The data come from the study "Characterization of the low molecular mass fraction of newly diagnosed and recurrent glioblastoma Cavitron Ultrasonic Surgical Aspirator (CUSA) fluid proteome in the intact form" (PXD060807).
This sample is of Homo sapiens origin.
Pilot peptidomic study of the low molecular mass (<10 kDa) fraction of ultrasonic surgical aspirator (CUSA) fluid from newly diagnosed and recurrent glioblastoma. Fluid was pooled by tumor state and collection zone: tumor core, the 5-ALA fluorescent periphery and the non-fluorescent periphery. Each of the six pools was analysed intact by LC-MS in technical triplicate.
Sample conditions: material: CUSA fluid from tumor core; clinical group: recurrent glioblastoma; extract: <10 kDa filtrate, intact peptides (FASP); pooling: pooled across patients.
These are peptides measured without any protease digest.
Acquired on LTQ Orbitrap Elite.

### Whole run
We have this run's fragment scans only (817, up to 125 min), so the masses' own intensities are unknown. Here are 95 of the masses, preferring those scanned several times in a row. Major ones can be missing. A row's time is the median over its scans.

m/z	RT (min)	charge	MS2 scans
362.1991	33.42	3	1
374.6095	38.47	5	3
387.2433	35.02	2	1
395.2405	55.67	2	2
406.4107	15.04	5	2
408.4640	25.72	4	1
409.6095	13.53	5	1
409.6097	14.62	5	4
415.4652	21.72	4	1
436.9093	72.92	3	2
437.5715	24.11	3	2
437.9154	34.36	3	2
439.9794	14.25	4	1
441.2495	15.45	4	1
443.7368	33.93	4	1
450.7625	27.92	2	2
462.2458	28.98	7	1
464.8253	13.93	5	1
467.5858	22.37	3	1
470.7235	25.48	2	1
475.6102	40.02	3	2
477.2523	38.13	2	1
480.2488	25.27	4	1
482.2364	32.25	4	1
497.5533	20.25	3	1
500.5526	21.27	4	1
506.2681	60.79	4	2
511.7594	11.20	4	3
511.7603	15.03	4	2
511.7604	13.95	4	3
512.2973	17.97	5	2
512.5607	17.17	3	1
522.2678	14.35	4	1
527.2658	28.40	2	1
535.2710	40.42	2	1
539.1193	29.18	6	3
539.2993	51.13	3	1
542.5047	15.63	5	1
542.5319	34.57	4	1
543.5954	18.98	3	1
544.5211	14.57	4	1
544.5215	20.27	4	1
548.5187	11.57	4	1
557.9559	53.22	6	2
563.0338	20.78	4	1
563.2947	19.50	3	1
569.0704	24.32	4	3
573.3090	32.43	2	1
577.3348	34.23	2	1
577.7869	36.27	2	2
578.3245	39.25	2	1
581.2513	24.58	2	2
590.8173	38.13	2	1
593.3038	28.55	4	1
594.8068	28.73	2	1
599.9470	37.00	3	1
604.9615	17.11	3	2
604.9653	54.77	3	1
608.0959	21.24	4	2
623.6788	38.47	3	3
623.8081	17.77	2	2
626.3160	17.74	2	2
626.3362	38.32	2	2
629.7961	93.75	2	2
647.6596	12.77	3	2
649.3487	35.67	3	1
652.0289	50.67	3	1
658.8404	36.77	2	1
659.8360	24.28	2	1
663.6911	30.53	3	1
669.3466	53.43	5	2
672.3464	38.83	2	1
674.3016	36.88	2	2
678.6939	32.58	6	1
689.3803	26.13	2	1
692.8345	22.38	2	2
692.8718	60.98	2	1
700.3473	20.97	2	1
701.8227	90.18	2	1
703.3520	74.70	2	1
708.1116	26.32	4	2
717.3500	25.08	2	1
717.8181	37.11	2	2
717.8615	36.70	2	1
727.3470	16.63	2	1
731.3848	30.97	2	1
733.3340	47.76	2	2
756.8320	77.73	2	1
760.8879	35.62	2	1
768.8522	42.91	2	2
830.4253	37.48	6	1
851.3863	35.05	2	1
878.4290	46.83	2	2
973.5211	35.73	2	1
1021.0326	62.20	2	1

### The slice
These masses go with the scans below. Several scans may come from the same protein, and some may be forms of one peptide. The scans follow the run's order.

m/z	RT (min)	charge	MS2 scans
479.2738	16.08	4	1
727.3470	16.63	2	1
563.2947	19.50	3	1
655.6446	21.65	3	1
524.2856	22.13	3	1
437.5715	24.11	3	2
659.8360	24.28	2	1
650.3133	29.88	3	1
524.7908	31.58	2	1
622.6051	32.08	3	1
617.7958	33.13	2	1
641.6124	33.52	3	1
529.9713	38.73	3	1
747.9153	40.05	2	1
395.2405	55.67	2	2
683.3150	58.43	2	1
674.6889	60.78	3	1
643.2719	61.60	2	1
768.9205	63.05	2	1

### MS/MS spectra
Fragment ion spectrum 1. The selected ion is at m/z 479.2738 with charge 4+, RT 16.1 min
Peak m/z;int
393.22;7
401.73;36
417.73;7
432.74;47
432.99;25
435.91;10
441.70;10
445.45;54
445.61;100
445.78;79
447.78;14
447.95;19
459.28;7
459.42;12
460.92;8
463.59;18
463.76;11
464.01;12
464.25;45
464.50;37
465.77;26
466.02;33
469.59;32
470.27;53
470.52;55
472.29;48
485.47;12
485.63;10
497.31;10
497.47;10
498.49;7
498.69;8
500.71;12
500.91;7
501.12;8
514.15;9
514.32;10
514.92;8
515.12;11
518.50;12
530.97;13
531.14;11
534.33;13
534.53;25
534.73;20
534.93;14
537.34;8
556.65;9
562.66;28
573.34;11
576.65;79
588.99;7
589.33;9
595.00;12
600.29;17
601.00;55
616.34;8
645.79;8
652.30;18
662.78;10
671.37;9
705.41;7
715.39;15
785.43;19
Assignment: IDKKPTSAKPSSTTPRLS
Confidence: 90%
Source protein: Microtubule-associated protein 4 (MAP4, P27816)
Annotated peaks:
* 472.29 = y4
* 573.34 = y5
* 616.34 = y12 2+
* 715.39 = y14 2+
* 562.66 = y16 3+
* 601.00 = y17 3+
* 671.37 = b13 2+
* 464.25 = y9-H2O 2+

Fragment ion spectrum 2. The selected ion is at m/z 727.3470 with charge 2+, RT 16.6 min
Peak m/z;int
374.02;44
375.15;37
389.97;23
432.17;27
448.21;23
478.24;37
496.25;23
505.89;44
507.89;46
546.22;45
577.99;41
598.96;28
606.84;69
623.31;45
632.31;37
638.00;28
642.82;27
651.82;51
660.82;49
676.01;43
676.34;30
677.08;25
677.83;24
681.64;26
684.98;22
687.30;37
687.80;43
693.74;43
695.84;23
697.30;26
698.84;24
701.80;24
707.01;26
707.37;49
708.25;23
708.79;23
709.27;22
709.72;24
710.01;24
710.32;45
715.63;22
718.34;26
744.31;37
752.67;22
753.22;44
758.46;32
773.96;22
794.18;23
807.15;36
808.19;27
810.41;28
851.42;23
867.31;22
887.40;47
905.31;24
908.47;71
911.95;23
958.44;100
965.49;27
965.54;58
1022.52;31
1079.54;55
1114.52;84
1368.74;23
Assignment: GPGGAGVARGGAGGGPSGD
Confidence: 99%
Source protein: Neurogranin (NRGN, Q92686)
Annotated peaks:
* 375.15 = y4
* 432.17 = y5
* 546.22 = y7
* 887.40 = y11
* 958.44 = y12
* 1114.52 = y14
* 698.84 = y18 2+
* 496.25 = b7
* 908.47 = b12
* 965.49 = b13
* 1022.52 = b14
* 1079.54 = b15
* 632.31 = b17 2+
* 660.82 = b18 2+
* 478.24 = b7-H2O
* 623.31 = b17-H2O 2+
* 651.82 = b18-H2O 2+
* 718.34 = prec-H2O 2+

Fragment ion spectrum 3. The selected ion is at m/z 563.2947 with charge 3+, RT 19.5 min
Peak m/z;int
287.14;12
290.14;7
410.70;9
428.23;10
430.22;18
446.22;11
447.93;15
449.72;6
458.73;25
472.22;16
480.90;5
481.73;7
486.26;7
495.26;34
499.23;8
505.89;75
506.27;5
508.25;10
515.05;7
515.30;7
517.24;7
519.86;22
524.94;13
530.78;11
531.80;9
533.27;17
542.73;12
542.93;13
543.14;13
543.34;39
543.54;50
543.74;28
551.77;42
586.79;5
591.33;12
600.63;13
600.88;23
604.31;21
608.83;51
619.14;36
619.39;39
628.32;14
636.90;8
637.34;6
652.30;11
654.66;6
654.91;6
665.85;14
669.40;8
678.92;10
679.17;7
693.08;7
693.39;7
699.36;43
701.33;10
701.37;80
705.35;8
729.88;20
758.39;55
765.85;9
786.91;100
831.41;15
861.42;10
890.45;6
Assignment: KGPGPGGPGGAGVARGGAGGGP
Confidence: 99%
Source protein: Neurogranin (NRGN, Q92686)
Annotated peaks:
* 287.14 = y4
* 472.22 = y7
* 628.32 = y8
* 699.36 = y9
* 428.23 = y11 2+
* 890.45 = b12
* 495.26 = b13 2+
* 530.78 = b14 2+
* 608.83 = b15 2+
* 637.34 = b16 2+
* 665.85 = b17 2+
* 701.37 = b18 2+
* 729.88 = b19 2+
* 758.39 = b20 2+
* 786.91 = b21 2+
* 486.26 = b13-H2O 2+

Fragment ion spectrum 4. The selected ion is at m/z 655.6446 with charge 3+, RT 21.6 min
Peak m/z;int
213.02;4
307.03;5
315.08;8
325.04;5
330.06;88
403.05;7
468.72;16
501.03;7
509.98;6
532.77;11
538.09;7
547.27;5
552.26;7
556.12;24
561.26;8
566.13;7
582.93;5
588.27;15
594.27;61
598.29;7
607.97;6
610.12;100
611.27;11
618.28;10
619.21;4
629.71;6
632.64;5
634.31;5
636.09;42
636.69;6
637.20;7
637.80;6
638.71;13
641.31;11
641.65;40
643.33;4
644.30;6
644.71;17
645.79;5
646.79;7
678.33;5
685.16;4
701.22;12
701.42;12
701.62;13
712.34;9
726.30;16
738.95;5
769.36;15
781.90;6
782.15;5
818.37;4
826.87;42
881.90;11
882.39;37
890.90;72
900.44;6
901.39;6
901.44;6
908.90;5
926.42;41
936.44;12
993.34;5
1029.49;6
Assignment: IAQDNETEKPIDSETKM[Oxidation]
Confidence: 99%
Source protein: Excitatory amino acid transporter 1 (SLC1A3, P43003)
Annotated peaks:
* 611.27 = y5
* 726.30 = y6
* 936.44 = y8
* 468.72 = y8 2+
* 532.77 = y9 2+
* 712.34 = y12 2+
* 769.36 = y13 2+
* 826.87 = y14 2+
* 890.90 = y15 2+
* 594.27 = y15 3+
* 926.42 = y16 2+
* 901.39 = b8
* 1029.49 = b9
* 900.44 = b16 2+
* 818.37 = y14-NH3 2+
* 881.90 = y15-H2O 2+
* 882.39 = y15-NH3 2+
* 634.31 = prec-CH4SO 3+

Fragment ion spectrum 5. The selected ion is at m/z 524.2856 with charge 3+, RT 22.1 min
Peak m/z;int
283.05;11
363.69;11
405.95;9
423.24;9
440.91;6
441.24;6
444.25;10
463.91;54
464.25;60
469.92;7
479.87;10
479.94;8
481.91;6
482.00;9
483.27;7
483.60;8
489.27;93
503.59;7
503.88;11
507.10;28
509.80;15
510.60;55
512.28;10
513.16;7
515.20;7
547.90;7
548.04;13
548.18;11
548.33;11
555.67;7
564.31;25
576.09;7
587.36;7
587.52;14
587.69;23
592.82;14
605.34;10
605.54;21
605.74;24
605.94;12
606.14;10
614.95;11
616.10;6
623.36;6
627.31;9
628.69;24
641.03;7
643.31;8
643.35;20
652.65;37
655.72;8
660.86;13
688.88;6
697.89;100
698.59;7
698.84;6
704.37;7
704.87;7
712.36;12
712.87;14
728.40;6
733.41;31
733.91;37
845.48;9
Assignment: KPESNAVTKTAGPIAS
Confidence: 90%
Source protein: Microtubule-associated protein 4 (MAP4, P27816)
Annotated peaks:
* 444.25 = y5
* 845.48 = y9
* 423.24 = y9 2+
* 627.31 = b6
* 363.69 = b7 2+
* 564.31 = b11 2+
* 592.82 = b12 2+
* 697.89 = b14 2+
* 733.41 = b15 2+
* 688.88 = b14-H2O 2+
* 733.91 = b15 2+ isotope

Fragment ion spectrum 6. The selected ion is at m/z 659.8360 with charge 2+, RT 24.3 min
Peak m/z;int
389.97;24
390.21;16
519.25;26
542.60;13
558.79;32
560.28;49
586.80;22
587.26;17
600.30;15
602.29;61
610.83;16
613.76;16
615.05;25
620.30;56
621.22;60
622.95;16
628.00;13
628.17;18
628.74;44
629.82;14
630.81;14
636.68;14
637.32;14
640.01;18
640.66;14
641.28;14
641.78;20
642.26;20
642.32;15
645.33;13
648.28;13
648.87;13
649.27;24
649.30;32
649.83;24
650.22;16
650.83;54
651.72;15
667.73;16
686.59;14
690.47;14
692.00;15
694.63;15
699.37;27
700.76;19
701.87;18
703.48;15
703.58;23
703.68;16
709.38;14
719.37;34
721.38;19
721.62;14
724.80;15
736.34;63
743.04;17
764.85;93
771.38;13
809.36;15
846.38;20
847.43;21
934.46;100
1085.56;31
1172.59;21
Assignment: SPTVSQVTERSQ
Confidence: 99%
Source protein: Ankyrin-1 (ANK1, P16157)
Annotated peaks:
* 390.21 = y3
* 519.25 = y4
* 620.30 = y5
* 719.37 = y6
* 847.43 = y7
* 934.46 = y8
* 600.30 = b6
* 699.37 = b7
* 1085.56 = b10
* 1172.59 = b11
* 586.80 = b11 2+
* 602.29 = y5-H2O
* 558.79 = y10-H2O 2+
* 650.83 = prec-H2O 2+

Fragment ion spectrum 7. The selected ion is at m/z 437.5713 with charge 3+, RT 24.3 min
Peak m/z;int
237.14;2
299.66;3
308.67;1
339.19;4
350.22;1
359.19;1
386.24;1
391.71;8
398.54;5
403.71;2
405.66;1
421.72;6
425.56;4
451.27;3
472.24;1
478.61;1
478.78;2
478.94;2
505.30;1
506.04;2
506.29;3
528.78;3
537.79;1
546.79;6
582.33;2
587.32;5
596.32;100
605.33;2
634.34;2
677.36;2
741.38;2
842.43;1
Assignment: VHLTPEEKSAVT
Confidence: 99%
Source protein: Hemoglobin subunit beta (HBB, P68871) (or a close relative)
Annotated peaks:
* 505.30 = y5
* 634.34 = y6
* 537.79 = y10 2+
* 237.14 = b2
* 350.22 = b3
* 451.27 = b4
* 677.36 = b6
* 339.19 = b6 2+
* 403.71 = b7 2+
* 546.79 = b10 2+
* 596.32 = b11 2+
* 359.19 = y4-H2O
* 308.67 = y6-H2O 2+
* 842.43 = y8-H2O
* 421.72 = y8-H2O 2+
* 472.24 = y9-H2O 2+
* 528.78 = y10-H2O 2+
* 587.32 = b11-H2O 2+
* 386.24 = int. KSAV

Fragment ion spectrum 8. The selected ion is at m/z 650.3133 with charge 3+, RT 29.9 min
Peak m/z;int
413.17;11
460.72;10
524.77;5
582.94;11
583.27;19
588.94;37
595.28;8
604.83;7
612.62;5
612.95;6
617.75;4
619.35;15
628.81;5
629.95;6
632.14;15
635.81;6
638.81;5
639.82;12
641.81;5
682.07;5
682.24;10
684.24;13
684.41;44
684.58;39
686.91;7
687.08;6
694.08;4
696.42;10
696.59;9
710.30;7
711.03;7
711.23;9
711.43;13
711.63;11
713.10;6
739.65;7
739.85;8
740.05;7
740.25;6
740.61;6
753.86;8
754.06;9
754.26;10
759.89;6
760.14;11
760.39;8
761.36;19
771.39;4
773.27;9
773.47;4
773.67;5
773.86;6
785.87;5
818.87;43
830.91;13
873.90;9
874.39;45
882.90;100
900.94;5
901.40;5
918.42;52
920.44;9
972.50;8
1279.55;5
Against scan 4, the neutral mass is about 15.99 Da lighter. Shared peaks include scan 4's b8. Moved by the same mass, divided by the ion's charge: scan 4's y5 to 595.28, y6 to 710.30, y8 to 920.44, y8 2+ to 460.72, y9 2+ to 524.77.
Assignment: IAQDNETEKPIDSETKM
Confidence: 99%
Source protein: Excitatory amino acid transporter 1 (SLC1A3, P43003)
Annotated peaks:
* 595.28 = y5
* 710.30 = y6
* 920.44 = y8
* 460.72 = y8 2+
* 524.77 = y9 2+
* 639.82 = y11 2+
* 761.36 = y13 2+
* 818.87 = y14 2+
* 882.90 = y15 2+
* 588.94 = y15 3+
* 918.42 = y16 2+
* 612.62 = y16 3+
* 901.40 = b8
* 785.87 = b14 2+
* 873.90 = y15-H2O 2+
* 874.39 = y15-NH3 2+
* 612.95 = y16 3+ isotope

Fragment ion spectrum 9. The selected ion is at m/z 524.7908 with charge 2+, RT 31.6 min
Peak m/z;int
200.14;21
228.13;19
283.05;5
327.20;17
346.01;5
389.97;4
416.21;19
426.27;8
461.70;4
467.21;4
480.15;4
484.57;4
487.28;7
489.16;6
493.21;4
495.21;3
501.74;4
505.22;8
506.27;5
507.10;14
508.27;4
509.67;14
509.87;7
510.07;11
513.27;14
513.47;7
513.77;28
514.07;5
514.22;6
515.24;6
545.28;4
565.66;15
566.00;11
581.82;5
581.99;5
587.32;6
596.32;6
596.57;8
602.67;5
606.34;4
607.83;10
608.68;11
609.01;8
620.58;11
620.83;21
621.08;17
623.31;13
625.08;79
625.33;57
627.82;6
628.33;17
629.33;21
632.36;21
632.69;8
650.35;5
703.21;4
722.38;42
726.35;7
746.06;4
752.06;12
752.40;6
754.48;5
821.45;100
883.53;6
Assignment: unidentified

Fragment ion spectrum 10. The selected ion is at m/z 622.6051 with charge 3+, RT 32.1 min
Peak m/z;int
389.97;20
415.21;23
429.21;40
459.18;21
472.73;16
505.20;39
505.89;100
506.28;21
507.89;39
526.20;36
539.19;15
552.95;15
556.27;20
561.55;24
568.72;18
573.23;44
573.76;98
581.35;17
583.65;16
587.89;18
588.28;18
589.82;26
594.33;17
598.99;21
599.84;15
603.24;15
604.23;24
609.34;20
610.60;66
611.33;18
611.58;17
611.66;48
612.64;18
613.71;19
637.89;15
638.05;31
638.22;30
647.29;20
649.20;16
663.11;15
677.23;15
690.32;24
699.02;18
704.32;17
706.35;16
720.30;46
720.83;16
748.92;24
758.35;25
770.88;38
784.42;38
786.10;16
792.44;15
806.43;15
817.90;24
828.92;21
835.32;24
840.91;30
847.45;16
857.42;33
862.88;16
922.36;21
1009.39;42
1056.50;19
Assignment: YTEHQVVSSDFNSDTH
Confidence: 90%
Source protein: Glyceraldehyde-3-phosphate dehydrogenase (GAPDH, P04406)
Annotated peaks:
* 459.18 = y4
* 573.23 = y5
* 720.30 = y6
* 835.32 = y7
* 922.36 = y8
* 1009.39 = y9
* 505.20 = y9 2+
* 758.35 = b6
* 857.42 = b7
* 429.21 = b7 2+
* 472.73 = b8 2+
* 573.76 = b10 2+
* 647.29 = b11 2+
* 704.32 = b12 2+

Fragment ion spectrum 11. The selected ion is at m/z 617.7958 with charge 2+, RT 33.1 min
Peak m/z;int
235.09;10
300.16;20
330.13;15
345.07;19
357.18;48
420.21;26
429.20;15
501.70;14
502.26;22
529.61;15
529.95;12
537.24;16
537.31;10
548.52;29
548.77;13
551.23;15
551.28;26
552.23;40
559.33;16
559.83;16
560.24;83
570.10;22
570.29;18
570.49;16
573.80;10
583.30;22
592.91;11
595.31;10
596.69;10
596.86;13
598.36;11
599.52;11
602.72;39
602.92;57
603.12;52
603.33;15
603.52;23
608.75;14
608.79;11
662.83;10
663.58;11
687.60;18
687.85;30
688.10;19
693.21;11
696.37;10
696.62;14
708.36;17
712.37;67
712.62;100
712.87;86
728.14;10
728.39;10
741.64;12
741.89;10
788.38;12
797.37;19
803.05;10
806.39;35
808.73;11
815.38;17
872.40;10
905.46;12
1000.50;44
Assignment: DDVVGETVGKTD
Confidence: 99%
Source protein: Microtubule-associated protein 4 (MAP4, P27816)
Annotated peaks:
* 235.09 = y2
* 420.21 = y4
* 806.39 = y8
* 905.46 = y9
* 330.13 = b3
* 429.20 = b4
* 815.38 = b8
* 872.40 = b9
* 1000.50 = b10
* 551.28 = b11 2+
* 788.38 = y8-H2O
* 797.37 = b8-H2O
* 608.79 = prec-H2O 2+

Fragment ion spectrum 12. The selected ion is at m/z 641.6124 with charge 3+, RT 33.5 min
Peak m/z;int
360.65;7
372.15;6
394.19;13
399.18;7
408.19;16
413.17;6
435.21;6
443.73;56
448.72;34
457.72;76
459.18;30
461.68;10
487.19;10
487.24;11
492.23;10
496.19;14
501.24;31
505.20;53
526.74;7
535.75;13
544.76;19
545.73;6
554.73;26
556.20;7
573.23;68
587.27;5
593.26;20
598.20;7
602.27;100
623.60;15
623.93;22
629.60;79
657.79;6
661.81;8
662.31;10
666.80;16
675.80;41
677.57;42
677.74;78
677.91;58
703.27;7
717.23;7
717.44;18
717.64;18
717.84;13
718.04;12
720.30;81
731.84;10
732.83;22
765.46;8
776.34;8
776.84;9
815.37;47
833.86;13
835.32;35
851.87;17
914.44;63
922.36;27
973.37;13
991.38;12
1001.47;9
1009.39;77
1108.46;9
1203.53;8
Compared with scan 10, this peptide measures about 57.02 Da heavier. Recurring here: scan 10's y4, y5, y6, y7, y8, y9 and y9 2+. Shifted by that mass, divided by the ion's charge: that scan's b6 to 815.37 (b7 here), b7 to 914.44 (b8 here), b7 2+ to 457.72 (b8 2+ here), b8 2+ to 501.24 (b9 2+ here), b10 2+ to 602.27 (b11 2+ here).
Assignment: GYTEHQVVSSDFNSDTH
Confidence: 99%
Source protein: Glyceraldehyde-3-phosphate dehydrogenase (GAPDH, P04406)
Annotated peaks:
* 372.15 = y3
* 459.18 = y4
* 573.23 = y5
* 720.30 = y6
* 360.65 = y6 2+
* 835.32 = y7
* 922.36 = y8
* 461.68 = y8 2+
* 1009.39 = y9
* 505.20 = y9 2+
* 1108.46 = y10
* 554.73 = y10 2+
* 851.87 = y15 2+
* 815.37 = b7
* 408.19 = b7 2+
* 914.44 = b8
* 457.72 = b8 2+
* 1001.47 = b9
* 501.24 = b9 2+
* 544.76 = b10 2+
* 1203.53 = b11
* 602.27 = b11 2+
* 675.80 = b12 2+
* 732.83 = b13 2+
* 776.34 = b14 2+
* 833.86 = b15 2+
* 556.20 = y5-NH3
* 703.27 = y6-NH3
* 991.38 = y9-H2O
* 496.19 = y9-H2O 2+
* 545.73 = y10-H2O 2+
* 399.18 = b7-H2O 2+
* 448.72 = b8-H2O 2+
* 492.23 = b9-H2O 2+
* 535.75 = b10-H2O 2+
* 593.26 = b11-H2O 2+
* 666.80 = b12-H2O 2+
* 776.84 = b14 2+ isotope

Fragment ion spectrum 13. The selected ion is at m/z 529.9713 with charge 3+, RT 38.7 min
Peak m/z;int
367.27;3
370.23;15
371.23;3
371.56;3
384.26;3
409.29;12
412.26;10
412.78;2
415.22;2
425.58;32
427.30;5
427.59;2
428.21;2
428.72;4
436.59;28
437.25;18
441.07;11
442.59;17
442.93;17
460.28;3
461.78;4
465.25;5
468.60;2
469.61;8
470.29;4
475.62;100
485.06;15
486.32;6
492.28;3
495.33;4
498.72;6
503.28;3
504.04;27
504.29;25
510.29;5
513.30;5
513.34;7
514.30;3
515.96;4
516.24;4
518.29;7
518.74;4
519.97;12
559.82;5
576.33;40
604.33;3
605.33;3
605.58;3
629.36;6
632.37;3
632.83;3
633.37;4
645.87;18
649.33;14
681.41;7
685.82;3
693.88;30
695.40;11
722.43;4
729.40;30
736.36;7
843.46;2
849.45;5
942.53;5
Assignment: LAERLRISPDRVY
Confidence: 99%
Source protein: Macrophage migration inhibitory factor (MIF, P14174)
Annotated peaks:
* 437.25 = y3
* 649.33 = y5
* 736.36 = y6
* 849.45 = y7
* 503.28 = y8 2+
* 559.82 = y9 2+
* 425.58 = y10 3+
* 468.60 = y11 3+
* 492.28 = y12 3+
* 370.23 = b6 2+
* 470.29 = b8 2+
* 576.33 = b10 2+
* 629.36 = y10-NH3 2+
* 693.88 = y11-NH3 2+
* 729.40 = y12-NH3 2+
* 722.43 = b6-NH3
* 461.78 = b8-NH3 2+
* 645.87 = b11-NH3 2+
* 695.40 = b12-NH3 2+

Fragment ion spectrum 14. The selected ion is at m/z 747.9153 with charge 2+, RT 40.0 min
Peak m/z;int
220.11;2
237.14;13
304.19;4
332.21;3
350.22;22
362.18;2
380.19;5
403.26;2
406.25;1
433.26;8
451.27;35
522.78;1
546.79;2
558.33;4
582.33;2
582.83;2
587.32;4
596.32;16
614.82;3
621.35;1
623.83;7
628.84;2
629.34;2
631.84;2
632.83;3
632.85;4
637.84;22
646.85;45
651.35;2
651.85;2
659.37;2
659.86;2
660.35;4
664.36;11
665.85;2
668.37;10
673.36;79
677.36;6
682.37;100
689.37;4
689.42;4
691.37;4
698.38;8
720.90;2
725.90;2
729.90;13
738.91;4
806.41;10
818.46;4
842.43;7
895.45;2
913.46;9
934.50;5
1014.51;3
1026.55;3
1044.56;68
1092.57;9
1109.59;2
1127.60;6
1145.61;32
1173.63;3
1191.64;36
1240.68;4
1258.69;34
Compared with scan 7, the neutral mass is about 184.12 Da heavier. Recurring here: scan 7's b2, b3, b4, b6, b10 2+ and b11 2+. Shifted by that mass: that scan's y5 to 689.42 (y7 here), y6 to 818.46 (y8 here).
Assignment: VHLTPEEKSAVTAL
Confidence: 99%
Source protein: Hemoglobin subunit beta (HBB, P68871) (or a close relative)
Annotated peaks:
* 304.19 = y3
* 403.26 = y4
* 689.42 = y7
* 818.46 = y8
* 1044.56 = y10
* 522.78 = y10 2+
* 1145.61 = y11
* 1258.69 = y12
* 698.38 = y13 2+
* 237.14 = b2
* 350.22 = b3
* 451.27 = b4
* 677.36 = b6
* 806.41 = b7
* 934.50 = b8
* 1092.57 = b10
* 546.79 = b10 2+
* 1191.64 = b11
* 596.32 = b11 2+
* 646.85 = b12 2+
* 682.37 = b13 2+
* 1026.55 = y10-H2O
* 1127.60 = y11-H2O
* 1240.68 = y12-H2O
* 689.37 = y13-H2O 2+
* 332.21 = b3-H2O
* 433.26 = b4-H2O
* 1173.63 = b11-H2O
* 587.32 = b11-H2O 2+
* 637.84 = b12-H2O 2+
* 673.36 = b13-H2O 2+
* 738.91 = prec-H2O 2+

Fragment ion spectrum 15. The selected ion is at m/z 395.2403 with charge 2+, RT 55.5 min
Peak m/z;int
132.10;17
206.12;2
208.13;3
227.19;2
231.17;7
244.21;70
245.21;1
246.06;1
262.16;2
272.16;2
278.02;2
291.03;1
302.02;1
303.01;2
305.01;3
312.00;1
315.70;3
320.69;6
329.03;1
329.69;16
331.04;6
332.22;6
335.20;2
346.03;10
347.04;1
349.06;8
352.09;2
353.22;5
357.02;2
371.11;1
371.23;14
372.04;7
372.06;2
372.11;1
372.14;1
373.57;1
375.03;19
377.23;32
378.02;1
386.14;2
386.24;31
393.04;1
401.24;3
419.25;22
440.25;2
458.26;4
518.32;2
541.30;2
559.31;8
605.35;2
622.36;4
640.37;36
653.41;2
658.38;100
Assignment: LASVSTVL
Confidence: 98%
Source protein: Hemoglobin subunit alpha (HBA1, P69905) (or a close relative)
Annotated peaks:
* 132.10 = y1
* 231.17 = y2
* 332.22 = y3
* 419.25 = y4
* 518.32 = y5
* 605.35 = y6
* 272.16 = b3
* 371.23 = b4
* 458.26 = b5
* 559.31 = b6
* 658.38 = b7
* 401.24 = y4-H2O
* 353.22 = b4-H2O
* 440.25 = b5-H2O
* 541.30 = b6-H2O
* 640.37 = b7-H2O
* 386.24 = prec-H2O 2+

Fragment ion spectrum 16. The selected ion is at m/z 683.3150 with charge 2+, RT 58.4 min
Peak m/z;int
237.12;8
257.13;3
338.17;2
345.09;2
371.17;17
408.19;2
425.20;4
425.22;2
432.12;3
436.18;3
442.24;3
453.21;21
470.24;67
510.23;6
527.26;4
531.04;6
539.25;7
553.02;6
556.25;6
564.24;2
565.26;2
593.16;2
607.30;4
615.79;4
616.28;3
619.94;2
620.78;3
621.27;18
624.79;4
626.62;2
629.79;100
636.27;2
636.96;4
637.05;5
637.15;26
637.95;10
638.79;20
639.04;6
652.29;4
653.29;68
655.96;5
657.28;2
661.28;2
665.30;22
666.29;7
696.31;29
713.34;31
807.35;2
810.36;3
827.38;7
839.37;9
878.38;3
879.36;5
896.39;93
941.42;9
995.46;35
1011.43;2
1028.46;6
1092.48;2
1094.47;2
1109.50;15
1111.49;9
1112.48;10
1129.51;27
Assignment: NAANVGWNNSTFA
Confidence: 99%
Source protein: Macrophage migration inhibitory factor (MIF, P14174)
Annotated peaks:
* 237.12 = y2
* 338.17 = y3
* 425.20 = y4
* 539.25 = y5
* 653.29 = y6
* 839.37 = y7
* 896.39 = y8
* 995.46 = y9
* 1109.50 = y10
* 257.13 = b3
* 371.17 = b4
* 470.24 = b5
* 527.26 = b6
* 713.34 = b7
* 827.38 = b8
* 941.42 = b9
* 1028.46 = b10
* 1129.51 = b11
* 636.27 = y6-NH3
* 878.38 = y8-H2O
* 879.36 = y8-NH3
* 1092.48 = y10-NH3
* 453.21 = b5-NH3
* 510.23 = b6-NH3
* 696.31 = b7-NH3
* 810.36 = b8-NH3
* 1011.43 = b10-NH3
* 1111.49 = b11-H2O
* 1112.48 = b11-NH3
* 442.24 = a5

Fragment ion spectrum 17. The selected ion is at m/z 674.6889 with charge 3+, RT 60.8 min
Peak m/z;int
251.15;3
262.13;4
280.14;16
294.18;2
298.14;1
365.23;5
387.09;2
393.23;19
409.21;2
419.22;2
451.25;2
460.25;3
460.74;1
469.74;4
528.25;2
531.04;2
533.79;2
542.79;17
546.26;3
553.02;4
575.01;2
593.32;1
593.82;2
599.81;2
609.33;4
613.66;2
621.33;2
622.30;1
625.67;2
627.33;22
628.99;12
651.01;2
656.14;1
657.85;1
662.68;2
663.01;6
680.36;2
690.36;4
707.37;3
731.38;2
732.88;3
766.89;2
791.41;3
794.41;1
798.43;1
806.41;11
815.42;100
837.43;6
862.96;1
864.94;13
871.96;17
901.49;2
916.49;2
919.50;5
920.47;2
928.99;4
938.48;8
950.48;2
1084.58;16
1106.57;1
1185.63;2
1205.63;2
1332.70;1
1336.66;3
Assignment: AAHLPAEFTPAVHASLDKF
Confidence: 99%
Source protein: Hemoglobin subunit alpha (HBA1, P69905) (or a close relative)
Annotated peaks:
* 294.18 = y2
* 409.21 = y3
* 609.33 = y5
* 680.36 = y6
* 916.49 = y8
* 1084.58 = y10
* 542.79 = y10 2+
* 1185.63 = y11
* 593.32 = y11 2+
* 1332.70 = y12
* 731.38 = y13 2+
* 766.89 = y14 2+
* 815.42 = y15 2+
* 871.96 = y16 2+
* 627.33 = y17 3+
* 651.01 = y18 3+
* 280.14 = b3
* 393.23 = b4
* 690.36 = b7
* 837.43 = b8
* 419.22 = b8 2+
* 938.48 = b9
* 469.74 = b9 2+
* 1106.57 = b11
* 1205.63 = b12
* 707.37 = b14 2+
* 864.94 = b17 2+
* 928.99 = b18 2+
* 533.79 = y10-H2O 2+
* 657.85 = y12-H2O 2+
* 806.41 = y15-H2O 2+
* 862.96 = y16-H2O 2+
* 262.13 = b3-H2O
* 920.47 = b9-H2O
* 460.74 = b9-H2O 2+
* 798.43 = b16-H2O 2+
* 365.23 = a4
* 251.15 = int. HL
* 298.14 = int. PAE
* 546.26 = int. PAEFT
* 593.82 = y11 2+ isotope

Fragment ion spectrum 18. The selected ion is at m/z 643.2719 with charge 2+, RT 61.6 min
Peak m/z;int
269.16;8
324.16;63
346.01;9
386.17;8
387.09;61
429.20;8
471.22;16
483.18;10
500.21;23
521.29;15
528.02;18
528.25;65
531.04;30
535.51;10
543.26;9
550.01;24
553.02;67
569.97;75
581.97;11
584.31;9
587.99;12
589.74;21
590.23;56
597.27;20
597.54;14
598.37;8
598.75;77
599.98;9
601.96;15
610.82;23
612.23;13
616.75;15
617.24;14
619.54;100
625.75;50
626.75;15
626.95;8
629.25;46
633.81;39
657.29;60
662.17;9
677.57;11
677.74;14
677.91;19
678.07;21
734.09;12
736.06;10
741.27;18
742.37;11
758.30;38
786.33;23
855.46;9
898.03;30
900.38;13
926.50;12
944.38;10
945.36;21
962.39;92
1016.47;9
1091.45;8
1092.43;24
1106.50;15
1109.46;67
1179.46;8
Assignment: GVNDNEEGFFSA
Confidence: 99%
Source protein: Fibrinogen beta chain (FGB, P02675)
Annotated peaks:
* 324.16 = y3
* 471.22 = y4
* 528.25 = y5
* 657.29 = y6
* 786.33 = y7
* 900.38 = y8
* 386.17 = b4
* 500.21 = b5
* 629.25 = b6
* 758.30 = b7
* 962.39 = b9
* 1109.46 = b10
* 483.18 = b5-NH3
* 612.23 = b6-NH3
* 741.27 = b7-NH3
* 944.38 = b9-H2O
* 945.36 = b9-NH3
* 1091.45 = b10-H2O
* 1092.43 = b10-NH3
* 1179.46 = b11-NH3

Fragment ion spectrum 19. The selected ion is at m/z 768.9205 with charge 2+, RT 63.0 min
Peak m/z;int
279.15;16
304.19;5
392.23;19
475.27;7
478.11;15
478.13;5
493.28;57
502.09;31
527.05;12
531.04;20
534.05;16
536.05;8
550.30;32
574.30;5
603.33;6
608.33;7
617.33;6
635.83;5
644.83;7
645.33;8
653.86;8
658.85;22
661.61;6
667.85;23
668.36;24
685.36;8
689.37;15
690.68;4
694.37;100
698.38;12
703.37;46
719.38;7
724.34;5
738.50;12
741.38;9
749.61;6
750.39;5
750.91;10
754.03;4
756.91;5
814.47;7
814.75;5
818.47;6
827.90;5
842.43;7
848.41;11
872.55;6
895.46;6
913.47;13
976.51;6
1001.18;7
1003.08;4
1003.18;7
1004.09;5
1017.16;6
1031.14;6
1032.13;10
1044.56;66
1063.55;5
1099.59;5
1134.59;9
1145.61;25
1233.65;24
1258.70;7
Against scan 14, this peptide measures about 42.01 Da heavier. Recurring here: that scan's y3, y8, y10, y11, y12 and y13 2+. Moved by the same mass: that scan's b2 to 279.15, b3 to 392.23, b4 to 493.28, b6 to 719.38, b7 to 848.41.
Assignment: [Acetyl]-VHLTPEEKSAVTAL
Confidence: 99%
Source protein: Hemoglobin subunit beta (HBB, P68871) (or a close relative)
Annotated peaks:
* 304.19 = y3
* 818.47 = y8
* 1044.56 = y10
* 1145.61 = y11
* 1258.70 = y12
* 698.38 = y13 2+
* 279.15 = b2
* 392.23 = b3
* 493.28 = b4
* 719.38 = b6
* 848.41 = b7
* 976.51 = b8
* 1063.55 = b9
* 1134.59 = b10
* 1233.65 = b11
* 617.33 = b11 2+
* 667.85 = b12 2+
* 703.37 = b13 2+
* 689.37 = y13-H2O 2+
* 475.27 = b4-H2O
* 608.33 = b11-H2O 2+
* 658.85 = b12-H2O 2+
* 694.37 = b13-H2O 2+
* 668.36 = b12 2+ isotope

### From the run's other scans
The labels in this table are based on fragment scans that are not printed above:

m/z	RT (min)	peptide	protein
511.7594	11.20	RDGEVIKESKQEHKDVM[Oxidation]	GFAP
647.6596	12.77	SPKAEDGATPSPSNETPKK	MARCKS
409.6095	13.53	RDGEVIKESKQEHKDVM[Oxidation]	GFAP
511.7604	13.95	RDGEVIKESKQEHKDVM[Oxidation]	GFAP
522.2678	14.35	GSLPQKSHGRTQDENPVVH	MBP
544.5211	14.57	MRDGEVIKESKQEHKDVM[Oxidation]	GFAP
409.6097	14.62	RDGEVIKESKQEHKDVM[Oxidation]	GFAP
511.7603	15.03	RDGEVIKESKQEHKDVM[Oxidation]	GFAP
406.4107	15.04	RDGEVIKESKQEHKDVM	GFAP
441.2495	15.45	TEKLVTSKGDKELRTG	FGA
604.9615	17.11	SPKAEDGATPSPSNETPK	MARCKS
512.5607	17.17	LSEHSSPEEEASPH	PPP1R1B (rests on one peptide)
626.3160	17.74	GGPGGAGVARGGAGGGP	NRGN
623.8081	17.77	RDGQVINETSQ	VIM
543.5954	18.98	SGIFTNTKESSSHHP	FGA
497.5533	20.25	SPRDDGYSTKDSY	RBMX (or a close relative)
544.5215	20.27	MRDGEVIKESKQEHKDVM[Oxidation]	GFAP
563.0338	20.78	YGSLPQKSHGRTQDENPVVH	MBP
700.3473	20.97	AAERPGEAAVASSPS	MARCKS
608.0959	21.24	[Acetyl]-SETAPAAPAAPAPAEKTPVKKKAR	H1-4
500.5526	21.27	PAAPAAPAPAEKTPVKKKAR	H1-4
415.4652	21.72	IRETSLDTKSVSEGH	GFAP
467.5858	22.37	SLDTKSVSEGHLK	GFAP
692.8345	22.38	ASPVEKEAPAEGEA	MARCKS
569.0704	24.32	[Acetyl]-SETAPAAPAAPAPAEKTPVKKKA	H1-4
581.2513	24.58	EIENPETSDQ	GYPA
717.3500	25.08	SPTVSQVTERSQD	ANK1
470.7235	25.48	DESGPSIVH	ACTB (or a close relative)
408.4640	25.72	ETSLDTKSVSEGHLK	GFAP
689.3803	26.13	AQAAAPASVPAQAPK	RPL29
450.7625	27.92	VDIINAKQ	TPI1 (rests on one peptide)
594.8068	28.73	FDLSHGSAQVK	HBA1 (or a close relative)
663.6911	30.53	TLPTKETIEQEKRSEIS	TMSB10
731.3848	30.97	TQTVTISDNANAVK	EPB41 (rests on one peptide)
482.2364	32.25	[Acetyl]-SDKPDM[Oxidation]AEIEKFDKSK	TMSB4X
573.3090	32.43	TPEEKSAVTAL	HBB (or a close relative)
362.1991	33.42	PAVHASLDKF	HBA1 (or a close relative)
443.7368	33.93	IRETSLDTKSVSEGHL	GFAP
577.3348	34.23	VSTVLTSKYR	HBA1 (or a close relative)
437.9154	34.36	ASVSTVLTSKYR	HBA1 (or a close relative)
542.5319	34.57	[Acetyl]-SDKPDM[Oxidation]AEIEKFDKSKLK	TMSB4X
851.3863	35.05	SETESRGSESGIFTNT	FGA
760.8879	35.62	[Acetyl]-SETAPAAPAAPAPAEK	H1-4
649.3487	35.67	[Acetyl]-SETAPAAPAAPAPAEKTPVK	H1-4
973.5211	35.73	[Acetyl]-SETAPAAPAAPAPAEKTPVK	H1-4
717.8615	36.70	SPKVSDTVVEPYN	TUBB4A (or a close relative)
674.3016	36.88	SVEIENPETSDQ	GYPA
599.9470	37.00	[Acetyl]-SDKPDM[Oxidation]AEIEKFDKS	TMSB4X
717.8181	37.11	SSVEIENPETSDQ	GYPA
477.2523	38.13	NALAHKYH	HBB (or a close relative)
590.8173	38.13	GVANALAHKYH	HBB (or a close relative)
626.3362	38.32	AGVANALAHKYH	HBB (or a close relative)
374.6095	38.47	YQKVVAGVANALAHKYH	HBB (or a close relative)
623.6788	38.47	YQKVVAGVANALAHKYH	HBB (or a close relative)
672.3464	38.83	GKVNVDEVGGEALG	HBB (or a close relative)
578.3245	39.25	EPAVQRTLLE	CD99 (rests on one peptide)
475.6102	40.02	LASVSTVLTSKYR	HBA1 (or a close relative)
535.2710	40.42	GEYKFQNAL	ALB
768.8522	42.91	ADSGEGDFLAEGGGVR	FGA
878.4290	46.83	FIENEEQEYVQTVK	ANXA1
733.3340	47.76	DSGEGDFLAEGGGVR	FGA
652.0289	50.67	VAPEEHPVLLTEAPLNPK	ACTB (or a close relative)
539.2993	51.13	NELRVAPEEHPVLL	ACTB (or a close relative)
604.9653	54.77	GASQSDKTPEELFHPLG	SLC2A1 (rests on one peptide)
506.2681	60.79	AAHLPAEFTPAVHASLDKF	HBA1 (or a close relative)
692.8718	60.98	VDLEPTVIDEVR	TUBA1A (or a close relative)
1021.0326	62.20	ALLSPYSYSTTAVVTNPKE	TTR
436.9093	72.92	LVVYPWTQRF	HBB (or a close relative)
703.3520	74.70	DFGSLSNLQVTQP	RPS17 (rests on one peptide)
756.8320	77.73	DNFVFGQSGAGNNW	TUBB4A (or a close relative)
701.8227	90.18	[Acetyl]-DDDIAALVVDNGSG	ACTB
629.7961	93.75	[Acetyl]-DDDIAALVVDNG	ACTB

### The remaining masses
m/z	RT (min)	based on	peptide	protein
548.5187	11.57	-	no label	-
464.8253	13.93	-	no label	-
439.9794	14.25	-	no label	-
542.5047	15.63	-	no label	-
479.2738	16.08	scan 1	IDKKPTSAKPSSTTPRLS	MAP4
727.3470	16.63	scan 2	GPGGAGVARGGAGGGPSGD	NRGN
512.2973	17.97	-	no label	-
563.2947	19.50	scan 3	KGPGPGGPGGAGVARGGAGGGP	NRGN
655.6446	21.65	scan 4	IAQDNETEKPIDSETKM[Oxidation]	SLC1A3
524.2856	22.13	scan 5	KPESNAVTKTAGPIAS	MAP4
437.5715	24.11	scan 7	VHLTPEEKSAVT	HBB (or a close relative)
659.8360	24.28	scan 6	SPTVSQVTERSQ	ANK1
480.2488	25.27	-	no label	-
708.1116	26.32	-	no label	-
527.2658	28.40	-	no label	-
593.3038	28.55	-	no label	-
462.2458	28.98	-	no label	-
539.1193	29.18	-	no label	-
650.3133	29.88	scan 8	IAQDNETEKPIDSETKM	SLC1A3
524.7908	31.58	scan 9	no label	-
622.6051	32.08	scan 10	YTEHQVVSSDFNSDTH	GAPDH
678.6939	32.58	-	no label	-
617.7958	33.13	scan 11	DDVVGETVGKTD	MAP4
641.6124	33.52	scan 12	GYTEHQVVSSDFNSDTH	GAPDH
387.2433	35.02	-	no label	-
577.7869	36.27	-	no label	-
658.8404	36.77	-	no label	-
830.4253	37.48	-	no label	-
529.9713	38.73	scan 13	LAERLRISPDRVY	MIF
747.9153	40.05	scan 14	VHLTPEEKSAVTAL	HBB (or a close relative)
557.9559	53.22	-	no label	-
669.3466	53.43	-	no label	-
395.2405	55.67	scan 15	LASVSTVL	HBA1 (or a close relative)
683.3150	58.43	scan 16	NAANVGWNNSTFA	MIF
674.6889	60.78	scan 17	AAHLPAEFTPAVHASLDKF	HBA1 (or a close relative)
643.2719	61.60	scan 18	GVNDNEEGFFSA	FGB
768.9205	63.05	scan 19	[Acetyl]-VHLTPEEKSAVTAL	HBB (or a close relative)

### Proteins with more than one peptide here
- Scans 1, 5 and 11: 3 peptides of Microtubule-associated protein 4 (MAP4, P27816). These scans cover residues 35-46, 904-921 and 968-983 of its 1152 residues.
- Scans 2 and 3: 2 peptides of Neurogranin (NRGN, Q92686). These scans cover residues 54-78 of its 78 residues.
- Scans 7, 14 and 19: 2 peptides of Hemoglobin subunit beta (HBB, P68871). These scans cover residues 2-15 of its 147 residues.
- Scans 10 and 12: 2 peptides of Glyceraldehyde-3-phosphate dehydrogenase (GAPDH, P04406). These scans cover residues 275-291 of its 335 residues.
- Scans 13 and 16: 2 peptides of Macrophage migration inhibitory factor (MIF, P14174). These scans cover residues 84-96 and 103-115 of its 115 residues.
- Scans 15 and 17: 2 peptides of Hemoglobin subunit alpha (HBA1, P69905). These scans cover residues 111-137 of its 142 residues.